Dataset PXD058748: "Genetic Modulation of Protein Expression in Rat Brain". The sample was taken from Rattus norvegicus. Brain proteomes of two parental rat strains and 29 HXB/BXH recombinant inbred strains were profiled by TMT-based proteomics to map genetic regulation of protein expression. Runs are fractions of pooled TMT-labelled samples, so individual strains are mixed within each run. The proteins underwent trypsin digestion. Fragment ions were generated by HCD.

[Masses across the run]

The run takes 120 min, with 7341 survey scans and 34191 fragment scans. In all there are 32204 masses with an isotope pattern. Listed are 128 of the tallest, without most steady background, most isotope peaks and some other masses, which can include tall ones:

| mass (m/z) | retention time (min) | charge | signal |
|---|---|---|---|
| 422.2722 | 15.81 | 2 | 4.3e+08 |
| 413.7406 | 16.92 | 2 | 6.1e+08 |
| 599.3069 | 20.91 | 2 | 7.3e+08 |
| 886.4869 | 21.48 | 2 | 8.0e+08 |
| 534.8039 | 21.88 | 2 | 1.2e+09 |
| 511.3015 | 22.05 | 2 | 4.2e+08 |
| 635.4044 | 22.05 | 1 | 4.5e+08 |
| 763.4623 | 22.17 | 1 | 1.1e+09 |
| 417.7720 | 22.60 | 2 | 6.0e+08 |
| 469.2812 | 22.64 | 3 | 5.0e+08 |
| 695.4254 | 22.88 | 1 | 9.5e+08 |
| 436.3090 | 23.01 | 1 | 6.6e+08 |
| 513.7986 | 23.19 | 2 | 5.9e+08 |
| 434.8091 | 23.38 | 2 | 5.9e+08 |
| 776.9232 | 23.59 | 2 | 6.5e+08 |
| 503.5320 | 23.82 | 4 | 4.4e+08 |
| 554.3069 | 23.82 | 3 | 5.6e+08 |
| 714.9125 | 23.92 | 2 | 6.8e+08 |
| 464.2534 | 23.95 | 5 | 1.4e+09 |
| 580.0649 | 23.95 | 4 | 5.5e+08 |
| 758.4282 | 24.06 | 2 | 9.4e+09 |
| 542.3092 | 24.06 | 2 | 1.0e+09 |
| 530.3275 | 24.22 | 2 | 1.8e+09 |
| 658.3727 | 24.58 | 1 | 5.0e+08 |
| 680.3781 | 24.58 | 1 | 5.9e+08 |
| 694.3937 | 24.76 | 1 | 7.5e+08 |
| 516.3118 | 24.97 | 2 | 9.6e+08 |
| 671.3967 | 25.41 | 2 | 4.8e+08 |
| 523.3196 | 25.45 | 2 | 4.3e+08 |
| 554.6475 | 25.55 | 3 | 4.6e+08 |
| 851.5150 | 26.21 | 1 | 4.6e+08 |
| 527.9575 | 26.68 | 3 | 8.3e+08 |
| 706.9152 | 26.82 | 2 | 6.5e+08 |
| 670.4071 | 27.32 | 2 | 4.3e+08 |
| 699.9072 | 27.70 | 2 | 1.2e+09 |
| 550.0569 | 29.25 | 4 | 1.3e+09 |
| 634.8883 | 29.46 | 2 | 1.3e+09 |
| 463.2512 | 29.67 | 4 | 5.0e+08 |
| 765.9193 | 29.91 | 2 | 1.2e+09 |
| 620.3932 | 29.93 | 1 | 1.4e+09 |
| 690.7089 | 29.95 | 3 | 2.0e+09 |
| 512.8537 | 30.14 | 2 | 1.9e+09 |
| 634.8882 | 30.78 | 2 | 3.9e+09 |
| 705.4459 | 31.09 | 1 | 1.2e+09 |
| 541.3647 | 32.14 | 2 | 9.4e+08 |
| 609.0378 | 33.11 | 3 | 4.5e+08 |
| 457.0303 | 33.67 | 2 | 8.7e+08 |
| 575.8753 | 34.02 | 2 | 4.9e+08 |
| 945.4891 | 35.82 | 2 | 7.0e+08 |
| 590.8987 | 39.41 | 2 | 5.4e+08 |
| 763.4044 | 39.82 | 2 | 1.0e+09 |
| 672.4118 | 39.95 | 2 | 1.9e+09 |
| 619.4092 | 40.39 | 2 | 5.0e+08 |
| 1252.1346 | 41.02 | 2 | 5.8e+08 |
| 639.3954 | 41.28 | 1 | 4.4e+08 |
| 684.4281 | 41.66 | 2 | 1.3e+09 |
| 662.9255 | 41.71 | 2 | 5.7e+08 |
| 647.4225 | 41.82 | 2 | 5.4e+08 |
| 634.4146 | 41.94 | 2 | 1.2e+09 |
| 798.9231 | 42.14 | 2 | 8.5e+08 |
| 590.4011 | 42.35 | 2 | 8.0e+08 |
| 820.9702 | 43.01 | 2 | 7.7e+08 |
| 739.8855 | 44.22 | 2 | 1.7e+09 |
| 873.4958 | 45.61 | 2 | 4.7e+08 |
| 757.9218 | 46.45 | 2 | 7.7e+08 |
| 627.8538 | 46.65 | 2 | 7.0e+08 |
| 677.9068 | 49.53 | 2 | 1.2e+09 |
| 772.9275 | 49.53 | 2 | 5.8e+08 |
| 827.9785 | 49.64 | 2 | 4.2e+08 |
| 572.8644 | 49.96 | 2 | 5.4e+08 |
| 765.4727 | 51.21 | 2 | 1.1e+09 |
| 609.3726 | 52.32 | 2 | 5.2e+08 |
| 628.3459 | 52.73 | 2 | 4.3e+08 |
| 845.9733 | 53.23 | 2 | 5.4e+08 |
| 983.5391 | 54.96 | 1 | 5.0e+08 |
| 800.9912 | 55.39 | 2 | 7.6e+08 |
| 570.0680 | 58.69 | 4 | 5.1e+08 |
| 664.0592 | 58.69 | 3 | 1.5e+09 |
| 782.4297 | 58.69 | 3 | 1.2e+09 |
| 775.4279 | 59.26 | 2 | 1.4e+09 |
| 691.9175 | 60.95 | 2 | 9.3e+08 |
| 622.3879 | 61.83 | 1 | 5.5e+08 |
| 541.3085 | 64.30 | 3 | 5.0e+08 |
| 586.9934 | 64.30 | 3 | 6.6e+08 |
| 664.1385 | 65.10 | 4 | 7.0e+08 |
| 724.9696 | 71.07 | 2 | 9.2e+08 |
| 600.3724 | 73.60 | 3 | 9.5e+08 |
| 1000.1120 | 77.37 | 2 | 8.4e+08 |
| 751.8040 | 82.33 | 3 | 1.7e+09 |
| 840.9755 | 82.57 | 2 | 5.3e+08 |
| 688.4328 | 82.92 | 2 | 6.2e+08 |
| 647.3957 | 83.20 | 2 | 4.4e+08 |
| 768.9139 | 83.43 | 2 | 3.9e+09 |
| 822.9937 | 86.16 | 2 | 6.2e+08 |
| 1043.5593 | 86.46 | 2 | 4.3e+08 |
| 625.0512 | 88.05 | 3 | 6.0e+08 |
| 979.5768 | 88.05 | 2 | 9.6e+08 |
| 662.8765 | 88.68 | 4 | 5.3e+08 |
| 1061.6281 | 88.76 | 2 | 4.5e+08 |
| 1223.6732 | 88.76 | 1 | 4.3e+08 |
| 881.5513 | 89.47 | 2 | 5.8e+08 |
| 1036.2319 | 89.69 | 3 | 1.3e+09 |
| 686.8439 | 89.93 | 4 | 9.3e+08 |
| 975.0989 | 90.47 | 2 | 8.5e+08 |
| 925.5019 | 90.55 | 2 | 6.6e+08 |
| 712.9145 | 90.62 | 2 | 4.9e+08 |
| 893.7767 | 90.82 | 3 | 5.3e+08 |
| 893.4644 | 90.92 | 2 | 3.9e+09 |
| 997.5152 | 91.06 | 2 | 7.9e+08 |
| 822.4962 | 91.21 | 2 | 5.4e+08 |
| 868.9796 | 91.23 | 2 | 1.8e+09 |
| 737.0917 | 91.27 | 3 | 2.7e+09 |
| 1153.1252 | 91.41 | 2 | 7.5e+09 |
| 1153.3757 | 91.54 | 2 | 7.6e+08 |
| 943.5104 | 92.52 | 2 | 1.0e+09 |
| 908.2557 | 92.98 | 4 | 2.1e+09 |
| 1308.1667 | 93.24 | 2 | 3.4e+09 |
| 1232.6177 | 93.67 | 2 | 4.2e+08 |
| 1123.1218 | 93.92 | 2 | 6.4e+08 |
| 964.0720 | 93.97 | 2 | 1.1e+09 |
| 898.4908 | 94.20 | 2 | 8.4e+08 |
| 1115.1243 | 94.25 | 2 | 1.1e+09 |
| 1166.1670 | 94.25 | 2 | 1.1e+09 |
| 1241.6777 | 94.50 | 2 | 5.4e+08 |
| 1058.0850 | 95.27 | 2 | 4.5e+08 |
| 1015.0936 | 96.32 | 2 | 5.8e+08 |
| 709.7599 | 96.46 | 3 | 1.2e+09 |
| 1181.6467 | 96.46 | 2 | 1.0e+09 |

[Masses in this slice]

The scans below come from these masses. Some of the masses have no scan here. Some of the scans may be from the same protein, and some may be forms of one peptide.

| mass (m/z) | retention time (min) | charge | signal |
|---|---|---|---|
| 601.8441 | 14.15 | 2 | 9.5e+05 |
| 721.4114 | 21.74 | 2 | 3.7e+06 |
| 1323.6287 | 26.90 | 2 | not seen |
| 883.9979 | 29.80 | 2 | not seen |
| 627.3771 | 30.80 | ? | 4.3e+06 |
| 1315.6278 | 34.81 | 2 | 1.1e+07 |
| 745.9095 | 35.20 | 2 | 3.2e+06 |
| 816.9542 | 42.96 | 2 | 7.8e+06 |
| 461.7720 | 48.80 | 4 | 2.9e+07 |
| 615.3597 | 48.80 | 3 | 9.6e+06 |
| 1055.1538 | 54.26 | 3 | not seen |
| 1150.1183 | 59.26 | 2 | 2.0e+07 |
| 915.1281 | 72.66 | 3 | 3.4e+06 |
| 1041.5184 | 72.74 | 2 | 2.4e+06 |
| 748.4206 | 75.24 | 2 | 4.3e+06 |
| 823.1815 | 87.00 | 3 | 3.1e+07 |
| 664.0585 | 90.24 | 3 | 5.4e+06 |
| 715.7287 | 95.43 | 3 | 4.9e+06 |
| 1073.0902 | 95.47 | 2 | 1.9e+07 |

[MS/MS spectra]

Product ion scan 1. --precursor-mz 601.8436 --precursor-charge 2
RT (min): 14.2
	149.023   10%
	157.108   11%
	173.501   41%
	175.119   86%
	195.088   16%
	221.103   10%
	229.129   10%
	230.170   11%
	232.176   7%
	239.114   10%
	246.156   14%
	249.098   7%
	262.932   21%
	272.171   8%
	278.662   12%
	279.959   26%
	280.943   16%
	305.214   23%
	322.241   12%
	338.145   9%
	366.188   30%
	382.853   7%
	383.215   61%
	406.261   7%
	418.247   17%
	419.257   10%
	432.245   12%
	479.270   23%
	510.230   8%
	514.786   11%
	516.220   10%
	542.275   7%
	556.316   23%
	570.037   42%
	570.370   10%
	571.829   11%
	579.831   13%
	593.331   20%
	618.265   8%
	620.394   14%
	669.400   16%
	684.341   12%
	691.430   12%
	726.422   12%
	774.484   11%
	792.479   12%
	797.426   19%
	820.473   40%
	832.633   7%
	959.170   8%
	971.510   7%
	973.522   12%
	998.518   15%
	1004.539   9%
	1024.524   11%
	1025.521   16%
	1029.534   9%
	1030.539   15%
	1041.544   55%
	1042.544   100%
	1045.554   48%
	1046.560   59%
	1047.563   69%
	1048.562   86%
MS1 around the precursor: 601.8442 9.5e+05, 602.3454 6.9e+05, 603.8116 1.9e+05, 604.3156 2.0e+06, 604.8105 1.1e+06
Ranking:
#1 (tmtpro)-TLTAEHAR | firm, 99%
Source protein: DENN domain-containing protein 11 (Dennd11, Q0PGW2)
Explained peaks:
175.119: y1
383.215: y3
820.473: b5
366.188: y3-NH3
305.214: tag ion
479.270: b6++
593.331: prec-NH3++
797.426: y7
620.394: b3
246.156: y2
684.341: y6
792.479: a5
691.430: b4
514.786: b7++
157.108: y1-H2O
229.129: y2-NH3
338.145: int AEH
406.261: b1

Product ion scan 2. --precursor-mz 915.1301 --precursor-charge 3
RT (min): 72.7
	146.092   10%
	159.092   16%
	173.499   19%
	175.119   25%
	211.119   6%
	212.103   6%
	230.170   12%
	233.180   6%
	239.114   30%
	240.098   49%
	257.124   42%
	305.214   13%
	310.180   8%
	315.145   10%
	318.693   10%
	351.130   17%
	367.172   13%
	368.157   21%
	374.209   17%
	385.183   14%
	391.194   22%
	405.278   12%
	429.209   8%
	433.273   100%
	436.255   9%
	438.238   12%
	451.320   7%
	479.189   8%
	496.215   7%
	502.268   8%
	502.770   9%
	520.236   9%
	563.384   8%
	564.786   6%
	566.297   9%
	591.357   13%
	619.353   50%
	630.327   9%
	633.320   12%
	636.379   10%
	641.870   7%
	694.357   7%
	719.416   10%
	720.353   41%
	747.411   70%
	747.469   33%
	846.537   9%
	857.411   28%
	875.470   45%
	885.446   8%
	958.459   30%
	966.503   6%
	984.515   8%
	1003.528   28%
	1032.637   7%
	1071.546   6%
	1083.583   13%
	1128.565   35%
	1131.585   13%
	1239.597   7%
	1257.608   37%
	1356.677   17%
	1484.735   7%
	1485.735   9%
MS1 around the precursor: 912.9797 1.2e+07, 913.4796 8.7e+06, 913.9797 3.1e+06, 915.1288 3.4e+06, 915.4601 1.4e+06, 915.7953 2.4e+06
Ranking:
#1 (tmtpro)-QWQQQQQQVEGLTHSLESER | firm, 99%
Source protein: Nuclear mitotic apparatus protein 1 (Numa1, F1LW91)
Explained peaks:
433.273: b1
747.411: b3
619.353: b2
875.470: b4
257.124: int QQ
720.353: y6
1257.608: y11
1128.565: y10
239.114: int TH
958.459: y8
857.411: y7
1003.528: b5
175.119: y1
391.194: y3
1356.677: y12
159.092: immonium W
385.183: int QQQ
591.357: a2
1131.585: b6
305.214: tag ion
633.320: y5
405.278: a1
315.145: int WQ
719.416: a3
1485.735: y13 isotope
520.236: y4
429.209: y7++
1484.735: y13
1239.597: y11-H2O
1071.546: y9
564.786: y10++
211.119: int TH-CO

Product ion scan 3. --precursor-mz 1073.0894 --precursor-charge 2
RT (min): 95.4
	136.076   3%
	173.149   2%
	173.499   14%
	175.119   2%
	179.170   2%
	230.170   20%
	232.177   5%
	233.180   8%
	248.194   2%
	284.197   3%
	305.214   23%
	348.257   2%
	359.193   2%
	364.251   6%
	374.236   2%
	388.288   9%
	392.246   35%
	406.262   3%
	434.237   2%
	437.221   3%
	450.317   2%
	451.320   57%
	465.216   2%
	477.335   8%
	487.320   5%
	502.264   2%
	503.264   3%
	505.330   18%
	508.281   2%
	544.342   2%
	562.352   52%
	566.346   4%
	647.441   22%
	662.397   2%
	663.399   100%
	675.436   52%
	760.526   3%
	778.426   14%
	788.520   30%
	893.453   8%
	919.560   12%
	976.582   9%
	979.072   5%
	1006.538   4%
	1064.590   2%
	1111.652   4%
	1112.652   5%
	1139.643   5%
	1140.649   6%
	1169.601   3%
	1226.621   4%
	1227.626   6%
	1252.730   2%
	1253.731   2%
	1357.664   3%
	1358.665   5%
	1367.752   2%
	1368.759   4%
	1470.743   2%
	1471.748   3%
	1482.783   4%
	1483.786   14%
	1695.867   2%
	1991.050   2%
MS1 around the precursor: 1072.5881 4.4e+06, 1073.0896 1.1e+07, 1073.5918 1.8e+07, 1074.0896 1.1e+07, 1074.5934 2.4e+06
Ranking:
#1 (tmtpro)-SLGIIMGYIDDPDK(tmtpro) | firm, 99%
Source protein: RAB11-binding protein RELCH (Relch, A0A8I5ZRA1)
Explained peaks:
663.399: y3
451.320: y1
675.436: b4
562.352: b3
392.246: b1
788.520: b5
305.214: tag ion
647.441: a4
505.330: b2
778.426: y4
919.560: b6
976.582: b7
893.453: y5
477.335: a2
1140.649: b8 isotope
364.251: a1
1112.652: a8 isotope
487.320: b2-H2O
1139.643: b8
1111.652: a8
566.346: y2
1006.538: y6
1482.783: b11
1226.621: y8
760.526: a5
1357.664: y9
284.197: int LGI
1471.748: y10 isotope
1169.601: y7
136.076: immonium Y
1253.731: b9 isotope
465.216: int IMGY
544.342: b3-H2O
1367.752: b10
1252.730: b9
1470.743: y10

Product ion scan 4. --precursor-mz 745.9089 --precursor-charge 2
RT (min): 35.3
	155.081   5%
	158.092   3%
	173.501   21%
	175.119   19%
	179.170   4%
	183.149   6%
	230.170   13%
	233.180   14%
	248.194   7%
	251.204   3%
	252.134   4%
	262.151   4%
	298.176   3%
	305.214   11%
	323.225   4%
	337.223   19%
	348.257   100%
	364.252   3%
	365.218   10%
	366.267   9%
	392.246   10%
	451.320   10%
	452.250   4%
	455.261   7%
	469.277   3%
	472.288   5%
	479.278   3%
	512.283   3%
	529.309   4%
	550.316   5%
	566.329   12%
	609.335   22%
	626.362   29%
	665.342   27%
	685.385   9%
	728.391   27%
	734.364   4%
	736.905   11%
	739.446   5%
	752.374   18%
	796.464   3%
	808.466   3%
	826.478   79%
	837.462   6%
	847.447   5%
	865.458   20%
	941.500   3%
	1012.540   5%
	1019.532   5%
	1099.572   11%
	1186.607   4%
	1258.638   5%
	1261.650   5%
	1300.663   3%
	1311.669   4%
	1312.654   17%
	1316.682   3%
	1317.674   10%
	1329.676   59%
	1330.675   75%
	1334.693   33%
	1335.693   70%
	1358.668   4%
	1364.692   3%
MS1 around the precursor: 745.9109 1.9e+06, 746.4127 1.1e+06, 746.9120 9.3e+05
Ranking:
#1 (tmtpro)-SSADSLPGPISR | firm, 99%
Source protein: Nuclear receptor coactivator 5 (Ncoa5, A0A8I6AHM9)
Explained peaks:
826.478: y8
626.362: y6
665.342: b4
609.335: y6-NH3
865.458: b6
175.119: y1
752.374: b5
736.905: prec-H2O++
1099.572: y11
305.214: tag ion
365.218: int LPGP
392.246: b1
455.261: y4-NH3
837.462: a6
550.316: b3
847.447: b6-H2O
1012.540: y10
739.446: y7
472.288: y4
1019.532: b8
262.151: y2
452.250: int PGPIS
252.134: int PGP
529.309: y5
734.364: b5-H2O
808.466: y8-H2O
941.500: y9
479.278: b2
512.283: y5-NH3
158.092: y1-NH3
364.252: a1
298.176: int SLP

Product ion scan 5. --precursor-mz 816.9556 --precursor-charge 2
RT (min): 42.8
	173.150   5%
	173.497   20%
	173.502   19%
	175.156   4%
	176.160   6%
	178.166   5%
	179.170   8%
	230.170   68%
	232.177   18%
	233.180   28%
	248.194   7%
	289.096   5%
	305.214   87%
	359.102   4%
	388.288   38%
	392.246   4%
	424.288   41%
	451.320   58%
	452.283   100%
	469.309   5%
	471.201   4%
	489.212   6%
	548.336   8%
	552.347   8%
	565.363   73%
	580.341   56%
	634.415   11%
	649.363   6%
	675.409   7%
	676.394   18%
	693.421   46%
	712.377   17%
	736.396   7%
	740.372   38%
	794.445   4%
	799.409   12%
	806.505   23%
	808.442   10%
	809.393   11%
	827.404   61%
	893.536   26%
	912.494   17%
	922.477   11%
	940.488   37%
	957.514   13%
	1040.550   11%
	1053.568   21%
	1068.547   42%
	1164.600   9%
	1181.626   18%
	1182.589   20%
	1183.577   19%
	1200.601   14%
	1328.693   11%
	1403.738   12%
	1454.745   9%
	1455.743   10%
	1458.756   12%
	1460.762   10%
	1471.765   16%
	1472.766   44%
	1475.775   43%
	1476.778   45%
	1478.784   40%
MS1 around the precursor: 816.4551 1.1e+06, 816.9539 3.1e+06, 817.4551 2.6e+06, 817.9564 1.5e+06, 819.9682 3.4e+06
Ranking:
#1 (tmtpro)-FQC(cam)SLQNK(tmtpro) | firm, 99%
Source protein: Metabotropic glutamate receptor 3 (Grm3, P31422)
Explained peaks:
452.283: b1
305.214: tag ion
565.363: y2
827.404: b4
451.320: y1
580.341: b2
693.421: y3
1068.547: b6
424.288: a1
740.372: b3
940.488: b5
893.536: y5
806.505: y4
1053.568: y6
1182.589: b7
676.394: y3-NH3
1181.626: y7
912.494: a5
712.377: a3
799.409: a4
922.477: b5-H2O
809.393: b4-H2O
1040.550: a6
808.442: prec-NH3++
552.347: a2
548.336: y2-NH3
675.409: y3-H2O
489.212: int QC(cam)SL
289.096: int QC(cam)

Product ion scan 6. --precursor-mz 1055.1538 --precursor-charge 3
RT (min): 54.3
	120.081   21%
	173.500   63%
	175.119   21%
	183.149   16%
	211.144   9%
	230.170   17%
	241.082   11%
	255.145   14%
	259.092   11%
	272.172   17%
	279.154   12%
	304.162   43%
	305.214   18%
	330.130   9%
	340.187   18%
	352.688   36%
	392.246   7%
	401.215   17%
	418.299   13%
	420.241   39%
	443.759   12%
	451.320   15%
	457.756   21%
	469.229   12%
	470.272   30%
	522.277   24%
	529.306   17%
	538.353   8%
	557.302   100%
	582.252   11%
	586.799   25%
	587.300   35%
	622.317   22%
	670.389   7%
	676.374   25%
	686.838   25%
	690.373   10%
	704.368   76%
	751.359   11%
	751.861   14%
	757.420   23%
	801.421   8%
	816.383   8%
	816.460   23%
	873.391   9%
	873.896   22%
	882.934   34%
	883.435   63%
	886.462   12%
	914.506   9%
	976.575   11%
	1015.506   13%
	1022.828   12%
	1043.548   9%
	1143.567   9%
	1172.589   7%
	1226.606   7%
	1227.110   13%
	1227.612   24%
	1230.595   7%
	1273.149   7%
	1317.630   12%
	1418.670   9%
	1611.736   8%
Ranking:
#1 (tmtpro)-DHFPIEEAEEEDTSSQEESISPTPR | firm, 99%
Source protein: Protein TANC1 (Tanc1, Q6F6B3)
Explained peaks:
557.302: b2
704.368: b3
420.241: b1
352.688: b3++
587.300: b7++ isotope
470.272: y4
686.838: b9++
676.374: a3
586.799: b7++
522.277: b6++
757.420: y7
622.317: b8++
120.081: immonium F
457.756: b5++
175.119: y1
305.214: tag ion
340.187: int PIE
529.306: a2
401.215: b4++
272.172: y2
183.149: int PI-CO
751.861: b10++ isotope
255.145: y2-NH3
1015.506: y9
279.154: b2++
886.462: y8
1317.630: y12
469.229: int PIEE
259.092: int EE
241.082: int EE-H2O
751.359: b10++
1418.670: y13
211.144: int PI
914.506: b5
1043.548: b6
1143.567: y10
330.130: int EEA
873.391: b12++
801.421: b4
392.246: a1
670.389: y6
1172.589: b7
1230.595: y11

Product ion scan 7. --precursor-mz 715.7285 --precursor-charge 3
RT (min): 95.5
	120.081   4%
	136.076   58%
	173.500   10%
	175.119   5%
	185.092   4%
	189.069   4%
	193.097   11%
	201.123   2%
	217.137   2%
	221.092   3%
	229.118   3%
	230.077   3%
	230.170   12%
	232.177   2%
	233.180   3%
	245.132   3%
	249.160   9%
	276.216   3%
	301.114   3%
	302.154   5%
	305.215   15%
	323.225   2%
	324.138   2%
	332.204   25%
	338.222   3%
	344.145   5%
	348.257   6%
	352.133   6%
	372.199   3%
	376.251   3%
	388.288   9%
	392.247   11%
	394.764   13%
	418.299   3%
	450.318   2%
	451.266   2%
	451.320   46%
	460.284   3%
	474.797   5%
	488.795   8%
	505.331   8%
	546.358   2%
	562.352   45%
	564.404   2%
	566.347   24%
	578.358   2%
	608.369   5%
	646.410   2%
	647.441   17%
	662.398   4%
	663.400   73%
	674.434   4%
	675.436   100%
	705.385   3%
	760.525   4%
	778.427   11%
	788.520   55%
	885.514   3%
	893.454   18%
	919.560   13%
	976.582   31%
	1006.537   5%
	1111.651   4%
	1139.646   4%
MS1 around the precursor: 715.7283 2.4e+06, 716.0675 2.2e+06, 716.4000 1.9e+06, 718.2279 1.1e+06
Same neutral mass as scan 3, in a different charge state and at about the same time. The peaks in common include scan 3's b7, b8, y1, y2, y3, y4, y5 and y6.
Ranking:
#1 (tmtpro)-SLGIIMGYIDDPDK(tmtpro) | firm, 99%
Source protein: RAB11-binding protein RELCH (Relch, A0A8I5ZRA1)
Explained peaks:
675.436: b4
663.400: y3
136.076: immonium Y
788.520: b5
451.320: y1
562.352: b3
976.582: b7
332.204: y3++
566.347: y2
893.454: y5
647.441: a4
305.215: tag ion
919.560: b6
392.247: b1
193.097: int GY-CO
778.427: y4
505.331: b2
352.133: int MGY
302.154: int IMG
1006.537: y6
344.145: int IDD
1139.646: b8
189.069: int MG
760.525: a5
1111.651: a8
245.132: int IM
229.118: int ID
221.092: int GY
217.137: int IM-CO
201.123: int ID-CO

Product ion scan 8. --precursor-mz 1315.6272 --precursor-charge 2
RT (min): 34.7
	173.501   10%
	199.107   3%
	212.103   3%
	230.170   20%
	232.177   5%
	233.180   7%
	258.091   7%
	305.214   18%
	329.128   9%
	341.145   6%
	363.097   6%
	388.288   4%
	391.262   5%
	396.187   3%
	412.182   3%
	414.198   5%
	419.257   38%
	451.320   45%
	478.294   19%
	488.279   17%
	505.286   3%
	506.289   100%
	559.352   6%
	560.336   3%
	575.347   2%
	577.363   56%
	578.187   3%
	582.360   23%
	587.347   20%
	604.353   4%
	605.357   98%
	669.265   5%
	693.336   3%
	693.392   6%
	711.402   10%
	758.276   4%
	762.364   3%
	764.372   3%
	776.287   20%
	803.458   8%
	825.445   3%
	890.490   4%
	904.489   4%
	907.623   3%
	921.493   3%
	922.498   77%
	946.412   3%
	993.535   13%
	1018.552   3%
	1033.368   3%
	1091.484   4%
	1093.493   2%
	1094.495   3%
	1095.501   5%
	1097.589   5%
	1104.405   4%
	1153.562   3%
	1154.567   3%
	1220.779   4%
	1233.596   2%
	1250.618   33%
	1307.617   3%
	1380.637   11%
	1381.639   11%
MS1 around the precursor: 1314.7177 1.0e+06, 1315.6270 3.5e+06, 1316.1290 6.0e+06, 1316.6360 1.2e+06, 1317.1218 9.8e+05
Ranking:
#1 (tmtpro)-NSVPTSQC(cam)SDPC(cam)APNEMK(tmtpro) | firm, 99%
Source protein: Metabotropic glutamate receptor 3 (Grm3, P31422)
Explained peaks:
506.289: b2
605.357: b3
922.498: y5
577.363: a3
451.320: y1
419.257: b1
1250.618: y8
582.360: y2
587.347: b3-H2O
478.294: a2
305.214: tag ion
488.279: b2-H2O
993.535: y6
1381.639: b10 isotope
1380.637: b10
711.402: y3
329.128: int PC(cam)A
803.458: b5
258.091: int PC(cam)
363.097: int C(cam)SD
693.392: y3-H2O
341.145: int PNE
414.198: int PTSQ
391.262: a1
669.265: int PC(cam)APNE
890.490: b6
904.489: y5-H2O
212.103: int PN
1154.567: y7 isotope
825.445: y4
199.107: int PT
1018.552: b7
1153.562: y7
412.182: int APNE
1233.596: y8-NH3

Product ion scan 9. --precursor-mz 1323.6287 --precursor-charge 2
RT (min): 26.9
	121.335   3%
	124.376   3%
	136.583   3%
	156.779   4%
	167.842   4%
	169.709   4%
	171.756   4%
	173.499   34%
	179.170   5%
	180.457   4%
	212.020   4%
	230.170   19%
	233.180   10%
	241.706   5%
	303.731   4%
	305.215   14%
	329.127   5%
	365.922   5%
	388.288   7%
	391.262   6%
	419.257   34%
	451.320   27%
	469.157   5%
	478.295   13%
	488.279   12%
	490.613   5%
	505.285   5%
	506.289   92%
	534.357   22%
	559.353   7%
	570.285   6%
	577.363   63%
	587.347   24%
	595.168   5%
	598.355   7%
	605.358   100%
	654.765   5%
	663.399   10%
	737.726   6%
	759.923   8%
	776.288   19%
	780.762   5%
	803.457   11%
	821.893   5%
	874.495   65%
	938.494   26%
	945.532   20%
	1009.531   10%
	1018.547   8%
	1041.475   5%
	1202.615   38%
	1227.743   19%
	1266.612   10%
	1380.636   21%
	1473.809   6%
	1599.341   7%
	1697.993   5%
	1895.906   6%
Relative to scan 8, the neutral mass is about 16.00 Da heavier. The peaks in common include that scan's b1, b2, b3, b5, b7, b10 and y1. Shifted by that mass: scan 8's y2 to 598.355, y5 to 938.494, y6 to 1009.531, y8 to 1266.612.
Ranking:
#1 (tmtpro)-NSVPTSQC(cam)SDPC(cam)APNEM(ox)K(tmtpro) | firm, 99%
Source protein: Metabotropic glutamate receptor 3 (Grm3, P31422)
Explained peaks:
605.358: b3
506.289: b2
874.495: y5-CH4SO
577.363: a3
1202.615: y8-CH4SO
419.257: b1
451.320: y1
938.494: y5
587.347: b3-H2O
534.357: y2-CH4SO
1380.636: b10
945.532: y6-CH4SO
305.215: tag ion
478.295: a2
488.279: b2-H2O
803.457: b5
663.399: y3-CH4SO
1009.531: y6
1266.612: y8
1018.547: b7
598.355: y2
391.262: a1
329.127: int PC(cam)A

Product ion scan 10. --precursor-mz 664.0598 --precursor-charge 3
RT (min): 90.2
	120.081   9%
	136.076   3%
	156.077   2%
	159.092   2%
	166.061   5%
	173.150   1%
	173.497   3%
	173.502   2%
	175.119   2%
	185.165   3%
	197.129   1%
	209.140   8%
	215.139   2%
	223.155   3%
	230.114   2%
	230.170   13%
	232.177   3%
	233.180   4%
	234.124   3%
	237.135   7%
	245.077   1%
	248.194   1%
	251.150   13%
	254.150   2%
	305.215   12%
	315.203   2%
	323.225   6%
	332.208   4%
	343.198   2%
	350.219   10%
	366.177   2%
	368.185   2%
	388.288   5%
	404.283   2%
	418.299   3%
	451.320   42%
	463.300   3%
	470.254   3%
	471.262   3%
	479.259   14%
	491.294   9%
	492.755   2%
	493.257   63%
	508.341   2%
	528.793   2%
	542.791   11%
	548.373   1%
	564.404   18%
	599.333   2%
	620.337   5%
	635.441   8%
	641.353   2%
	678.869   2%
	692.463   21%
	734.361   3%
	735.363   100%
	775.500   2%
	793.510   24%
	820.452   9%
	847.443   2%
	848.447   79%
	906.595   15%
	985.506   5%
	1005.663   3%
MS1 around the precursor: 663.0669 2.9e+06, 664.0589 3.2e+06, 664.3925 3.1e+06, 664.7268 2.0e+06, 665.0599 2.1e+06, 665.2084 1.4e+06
Ranking:
#1 (tmtpro)-WEDIHVITGALK(tmtpro) | firm, 99%
Source protein: Rho GTPase-activating protein 12 (Arhgap12, A0A8I6AN18)
Explained peaks:
735.363: b3
848.447: b4
493.257: b5++
451.320: y1
793.510: y5
692.463: y4
564.404: y2
906.595: y6
251.150: int IH
305.215: tag ion
542.791: b6++
350.219: int IHV
491.294: b1
820.452: a4
209.140: int HV-CO
635.441: y3
237.135: int HV
620.337: b2
985.506: b5
223.155: int IH-CO
1005.663: y7
463.300: a1
230.114: int TGA
215.139: int IT
343.198: int ITGA
159.092: immonium W
775.500: y5-H2O
366.177: int DIH
599.333: b7++
197.129: int IT-H2O
245.077: int ED

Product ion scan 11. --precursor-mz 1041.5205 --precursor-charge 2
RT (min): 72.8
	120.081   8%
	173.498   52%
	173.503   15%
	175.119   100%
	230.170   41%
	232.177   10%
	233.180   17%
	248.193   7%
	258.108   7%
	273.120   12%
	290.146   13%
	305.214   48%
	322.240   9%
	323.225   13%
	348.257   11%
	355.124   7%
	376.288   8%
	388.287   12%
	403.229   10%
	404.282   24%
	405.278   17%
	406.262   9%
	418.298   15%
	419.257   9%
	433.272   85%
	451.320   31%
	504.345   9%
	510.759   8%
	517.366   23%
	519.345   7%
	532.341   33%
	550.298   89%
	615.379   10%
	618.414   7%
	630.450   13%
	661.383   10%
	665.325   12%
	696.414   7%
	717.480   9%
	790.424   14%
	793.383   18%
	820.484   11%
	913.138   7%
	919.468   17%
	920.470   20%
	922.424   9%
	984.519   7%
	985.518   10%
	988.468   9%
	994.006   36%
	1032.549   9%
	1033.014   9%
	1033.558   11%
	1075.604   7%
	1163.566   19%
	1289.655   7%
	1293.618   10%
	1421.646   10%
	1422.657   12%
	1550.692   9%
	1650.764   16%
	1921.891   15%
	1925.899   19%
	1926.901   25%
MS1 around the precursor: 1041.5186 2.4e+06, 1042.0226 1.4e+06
Ranking:
#1 (tmtpro)-QVEEELQEQDFLDR | firm, 99%
Source protein: Poly(A) binding protein interacting protein 2B (Paip2b, A0ABK0LLW1)
Explained peaks:
175.119: y1
550.298: y4
433.272: b1
305.214: tag ion
532.341: b2
920.470: b5 isotope
1163.566: y9
793.383: y6
919.468: b5
405.278: a1
790.424: b4
290.146: y2
273.120: y2-NH3
665.325: y5
1422.657: y11 isotope
1033.558: b6 isotope
403.229: y3
1421.646: y11
661.383: b3
504.345: a2
922.424: y7
1033.014: prec-NH3++
1550.692: y12
1032.549: b6
120.081: immonium F
258.108: int QE
1289.655: b8

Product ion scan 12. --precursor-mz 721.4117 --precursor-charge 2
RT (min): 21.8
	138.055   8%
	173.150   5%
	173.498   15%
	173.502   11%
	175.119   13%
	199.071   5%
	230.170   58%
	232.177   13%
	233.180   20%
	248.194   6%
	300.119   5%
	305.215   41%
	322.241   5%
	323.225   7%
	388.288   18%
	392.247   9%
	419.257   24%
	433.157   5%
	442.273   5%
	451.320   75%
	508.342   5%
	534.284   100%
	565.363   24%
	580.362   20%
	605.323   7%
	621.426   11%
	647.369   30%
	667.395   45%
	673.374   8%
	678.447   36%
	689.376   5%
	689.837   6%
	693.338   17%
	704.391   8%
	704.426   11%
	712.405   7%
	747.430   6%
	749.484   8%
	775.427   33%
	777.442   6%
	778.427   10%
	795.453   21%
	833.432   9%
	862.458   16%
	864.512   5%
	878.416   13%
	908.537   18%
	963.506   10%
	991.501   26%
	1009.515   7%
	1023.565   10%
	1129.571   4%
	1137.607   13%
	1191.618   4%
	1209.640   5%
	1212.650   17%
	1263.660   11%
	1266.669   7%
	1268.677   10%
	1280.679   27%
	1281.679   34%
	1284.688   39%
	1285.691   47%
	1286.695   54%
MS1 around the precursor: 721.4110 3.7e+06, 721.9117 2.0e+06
Ranking:
#1 (tmtpro)-NDIQSEK(tmtpro) | firm, 99%
Source protein: Transient receptor potential cation channel subfamily M member 3 (Trpm3, A0A8I6ALW5)
Explained peaks:
534.284: b2
451.320: y1
667.395: y3
305.215: tag ion
775.427: b4
647.369: b3
991.501: b6
419.257: b1
795.453: y4
580.362: y2
908.537: y5
862.458: b5
1023.565: y6
778.427: y4-NH3
963.506: a6
712.405: prec-H2O++
747.430: a4
777.442: y4-H2O

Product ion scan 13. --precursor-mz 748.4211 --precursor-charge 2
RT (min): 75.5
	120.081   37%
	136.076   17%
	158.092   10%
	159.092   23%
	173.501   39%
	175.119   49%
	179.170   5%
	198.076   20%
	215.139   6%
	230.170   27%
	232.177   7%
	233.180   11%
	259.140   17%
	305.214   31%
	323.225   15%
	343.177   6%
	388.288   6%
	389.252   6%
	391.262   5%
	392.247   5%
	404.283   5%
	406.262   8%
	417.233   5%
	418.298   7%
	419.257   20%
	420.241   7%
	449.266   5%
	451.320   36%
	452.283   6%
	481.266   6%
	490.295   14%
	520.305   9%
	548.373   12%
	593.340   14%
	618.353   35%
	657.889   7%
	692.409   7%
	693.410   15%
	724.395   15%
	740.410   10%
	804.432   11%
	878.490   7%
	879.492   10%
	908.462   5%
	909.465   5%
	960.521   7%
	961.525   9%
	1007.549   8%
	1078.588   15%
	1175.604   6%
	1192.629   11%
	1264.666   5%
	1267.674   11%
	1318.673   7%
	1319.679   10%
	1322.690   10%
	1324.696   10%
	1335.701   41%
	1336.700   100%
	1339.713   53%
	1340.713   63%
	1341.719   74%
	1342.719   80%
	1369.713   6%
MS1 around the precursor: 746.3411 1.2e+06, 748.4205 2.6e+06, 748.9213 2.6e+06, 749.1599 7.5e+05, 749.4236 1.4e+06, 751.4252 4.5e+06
Ranking:
#1 (tmtpro)-NAQWVGFITR | firm, 99%
Source protein: Acid ceramidase (Asah1, Q6P7S1)
Explained peaks:
175.119: y1
120.081: immonium F
618.353: b3
305.214: tag ion
159.092: immonium W
419.257: b1
259.140: y2-NH3
593.340: y5
490.295: b2
804.432: b4
158.092: y1-NH3
692.409: y6
960.521: b6
878.490: y7
343.177: int WVG
389.252: y3
391.262: a1

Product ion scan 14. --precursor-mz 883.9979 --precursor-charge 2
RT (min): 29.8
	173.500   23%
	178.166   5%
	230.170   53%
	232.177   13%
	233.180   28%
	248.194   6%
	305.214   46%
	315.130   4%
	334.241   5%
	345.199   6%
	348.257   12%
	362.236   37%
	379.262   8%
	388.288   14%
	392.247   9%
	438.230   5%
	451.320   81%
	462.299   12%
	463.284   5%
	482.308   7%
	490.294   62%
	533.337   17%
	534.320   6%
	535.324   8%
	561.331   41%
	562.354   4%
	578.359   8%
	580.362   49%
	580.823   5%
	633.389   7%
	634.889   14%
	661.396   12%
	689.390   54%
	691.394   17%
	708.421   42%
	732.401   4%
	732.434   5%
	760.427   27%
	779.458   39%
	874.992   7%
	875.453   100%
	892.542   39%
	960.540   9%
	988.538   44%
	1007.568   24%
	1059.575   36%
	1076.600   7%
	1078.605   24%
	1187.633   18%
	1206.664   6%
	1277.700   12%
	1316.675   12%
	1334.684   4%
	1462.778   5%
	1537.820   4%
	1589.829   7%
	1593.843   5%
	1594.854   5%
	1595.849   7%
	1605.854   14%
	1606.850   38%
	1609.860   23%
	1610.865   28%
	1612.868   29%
Ranking:
#1 (tmtpro)-GQAQADLAQEK(tmtpro) | firm, 99%
Source protein: Nuclear mitotic apparatus protein 1 (Numa1, F1LW91)
Explained peaks:
875.453: b6
451.320: y1
490.294: b2
689.390: b4
580.362: y2
305.214: tag ion
988.538: b7
708.421: y3
561.331: b3
779.458: y4
892.542: y5
362.236: b1
1059.575: b8
760.427: b5
1078.605: y7
1007.568: y6
1187.633: b9
533.337: a3
691.394: y3-NH3
1277.700: y9
661.396: a4
1316.675: b10
462.299: a2
960.540: a7
874.992: prec-H2O++
1206.664: y8
732.434: a5
334.241: a1
315.130: int QAD
562.354: y2-H2O

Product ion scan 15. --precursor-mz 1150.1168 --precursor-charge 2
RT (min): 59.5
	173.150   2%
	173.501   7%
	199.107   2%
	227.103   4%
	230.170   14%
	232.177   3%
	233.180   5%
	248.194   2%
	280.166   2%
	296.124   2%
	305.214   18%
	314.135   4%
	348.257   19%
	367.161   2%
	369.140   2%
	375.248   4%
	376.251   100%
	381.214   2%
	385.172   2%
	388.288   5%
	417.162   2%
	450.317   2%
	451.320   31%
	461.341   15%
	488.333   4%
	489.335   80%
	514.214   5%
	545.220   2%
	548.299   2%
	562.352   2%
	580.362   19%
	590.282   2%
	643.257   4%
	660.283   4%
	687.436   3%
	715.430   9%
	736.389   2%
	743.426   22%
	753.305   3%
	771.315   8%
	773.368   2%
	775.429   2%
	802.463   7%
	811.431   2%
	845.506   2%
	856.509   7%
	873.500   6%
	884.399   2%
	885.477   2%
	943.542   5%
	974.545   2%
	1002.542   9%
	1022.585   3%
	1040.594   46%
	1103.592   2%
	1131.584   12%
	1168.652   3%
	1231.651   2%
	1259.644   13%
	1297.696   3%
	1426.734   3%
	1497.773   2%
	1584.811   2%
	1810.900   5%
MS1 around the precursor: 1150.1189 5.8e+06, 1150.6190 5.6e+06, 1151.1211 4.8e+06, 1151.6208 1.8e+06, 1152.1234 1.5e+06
Ranking:
#1 (tmtpro)-ALPESAEEQPSLYEK(tmtpro) | firm, 99%
Source protein: Novel acetylcholine receptor chaperone (Tmem35a, Q6JAM9)
Explained peaks:
376.251: b1
489.335: b2
1040.594: y6
451.320: y1
743.426: y3
348.257: a1
580.362: y2
305.214: tag ion
461.341: a2
1259.644: b9
1131.584: b8
715.430: b4
1002.542: b7
856.509: y4
802.463: b5
873.500: b6
943.542: y5
514.214: int PESAE
1810.900: y13
643.257: int PESAEE
314.135: int PES
227.103: int PE
1168.652: y7
1297.696: y8
1426.734: y9
1022.585: y6-H2O
687.436: a4
1231.651: a9
385.172: int PESA
296.124: int PES-H2O
974.545: a7
845.506: a6
1584.811: y11
562.352: y2-H2O
1497.773: y10
590.282: int PSLYE
1103.592: a8
199.107: int PE-CO
417.162: int ESAE

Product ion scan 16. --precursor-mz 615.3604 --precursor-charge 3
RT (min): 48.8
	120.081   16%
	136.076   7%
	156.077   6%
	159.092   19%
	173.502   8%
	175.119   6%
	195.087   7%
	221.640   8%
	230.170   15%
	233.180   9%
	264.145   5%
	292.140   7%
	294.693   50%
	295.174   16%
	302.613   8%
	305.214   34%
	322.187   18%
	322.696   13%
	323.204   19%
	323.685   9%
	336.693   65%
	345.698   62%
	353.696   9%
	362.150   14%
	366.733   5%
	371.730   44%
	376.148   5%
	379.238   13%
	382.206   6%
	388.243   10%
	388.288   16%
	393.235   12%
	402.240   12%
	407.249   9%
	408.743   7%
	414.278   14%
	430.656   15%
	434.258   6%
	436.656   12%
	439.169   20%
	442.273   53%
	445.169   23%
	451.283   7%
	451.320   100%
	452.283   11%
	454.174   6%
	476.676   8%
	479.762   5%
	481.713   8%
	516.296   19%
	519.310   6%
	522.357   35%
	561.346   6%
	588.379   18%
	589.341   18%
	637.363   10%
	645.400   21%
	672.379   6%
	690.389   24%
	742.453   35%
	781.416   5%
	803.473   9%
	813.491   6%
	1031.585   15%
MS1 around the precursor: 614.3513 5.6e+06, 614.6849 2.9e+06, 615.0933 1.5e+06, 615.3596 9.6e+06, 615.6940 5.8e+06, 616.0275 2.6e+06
Ranking:
#1 (tmtpro)-HFTILDAPGHK(tmtpro) | firm, 99%
Source protein: G1 to S phase transition 1 (Gspt1, M0RC00)
Explained peaks:
451.320: y1
336.693: b3-H2O++
345.698: b3++
442.273: b1
294.693: y2++
371.730: y4++
742.453: y4
305.214: tag ion
690.389: b3
645.400: y3
323.204: y3++
516.296: b6++
588.379: y2
589.341: b2
120.081: immonium F
295.174: b2++
1031.585: b6
414.278: a1
402.240: b4++
393.235: b4-H2O++
803.473: b4
407.249: y5++
221.640: b1++
195.087: int GH
292.140: int PGH
813.491: y5
672.379: b3-H2O
561.346: a2

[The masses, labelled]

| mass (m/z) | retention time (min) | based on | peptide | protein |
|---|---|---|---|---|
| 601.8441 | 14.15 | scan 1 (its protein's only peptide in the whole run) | (tmtpro)-TLTAEHAR | Dennd11 (rests on one peptide) |
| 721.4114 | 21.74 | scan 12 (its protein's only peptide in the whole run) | (tmtpro)-NDIQSEK(tmtpro) | Trpm3 (rests on one peptide) |
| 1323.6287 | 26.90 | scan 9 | (tmtpro)-NSVPTSQC(cam)SDPC(cam)APNEM(ox)K(tmtpro) | Grm3 |
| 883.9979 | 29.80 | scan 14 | (tmtpro)-GQAQADLAQEK(tmtpro) | Numa1 |
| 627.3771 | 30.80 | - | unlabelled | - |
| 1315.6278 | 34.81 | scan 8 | (tmtpro)-NSVPTSQC(cam)SDPC(cam)APNEMK(tmtpro) | Grm3 |
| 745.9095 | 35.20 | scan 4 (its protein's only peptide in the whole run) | (tmtpro)-SSADSLPGPISR | Ncoa5 (rests on one peptide) |
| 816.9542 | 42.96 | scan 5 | (tmtpro)-FQC(cam)SLQNK(tmtpro) | Grm3 |
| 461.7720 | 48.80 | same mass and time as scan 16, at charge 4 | (tmtpro)-HFTILDAPGHK(tmtpro) | Gspt1 |
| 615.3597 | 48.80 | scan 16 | (tmtpro)-HFTILDAPGHK(tmtpro) | Gspt1 |
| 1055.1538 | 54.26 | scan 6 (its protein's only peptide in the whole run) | (tmtpro)-DHFPIEEAEEEDTSSQEESISPTPR | Tanc1 (rests on one peptide) |
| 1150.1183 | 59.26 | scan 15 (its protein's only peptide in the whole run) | (tmtpro)-ALPESAEEQPSLYEK(tmtpro) | Tmem35a (rests on one peptide) |
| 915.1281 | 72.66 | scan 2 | (tmtpro)-QWQQQQQQVEGLTHSLESER | Numa1 |
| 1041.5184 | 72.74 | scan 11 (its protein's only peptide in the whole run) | (tmtpro)-QVEEELQEQDFLDR | Paip2b (rests on one peptide) |
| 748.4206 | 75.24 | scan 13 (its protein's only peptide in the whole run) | (tmtpro)-NAQWVGFITR | Asah1 (rests on one peptide) |
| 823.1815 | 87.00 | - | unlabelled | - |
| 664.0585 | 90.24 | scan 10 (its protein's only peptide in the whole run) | (tmtpro)-WEDIHVITGALK(tmtpro) | Arhgap12 (rests on one peptide) |
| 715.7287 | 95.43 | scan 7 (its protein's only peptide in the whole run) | (tmtpro)-SLGIIMGYIDDPDK(tmtpro) | Relch (rests on one peptide) |
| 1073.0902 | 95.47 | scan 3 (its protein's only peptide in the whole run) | (tmtpro)-SLGIIMGYIDDPDK(tmtpro) | Relch (rests on one peptide) |

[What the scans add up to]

- Scans 2 and 14: 2 peptides of Nuclear mitotic apparatus protein 1 (Numa1, F1LW91). These scans cover residues 1001-1011 and 1129-1148 of its 2106 residues.
- Scans 5, 8 and 9: 2 peptides of Metabotropic glutamate receptor 3 (Grm3, P31422). These scans cover residues 359-366 and 502-519 of its 879 residues.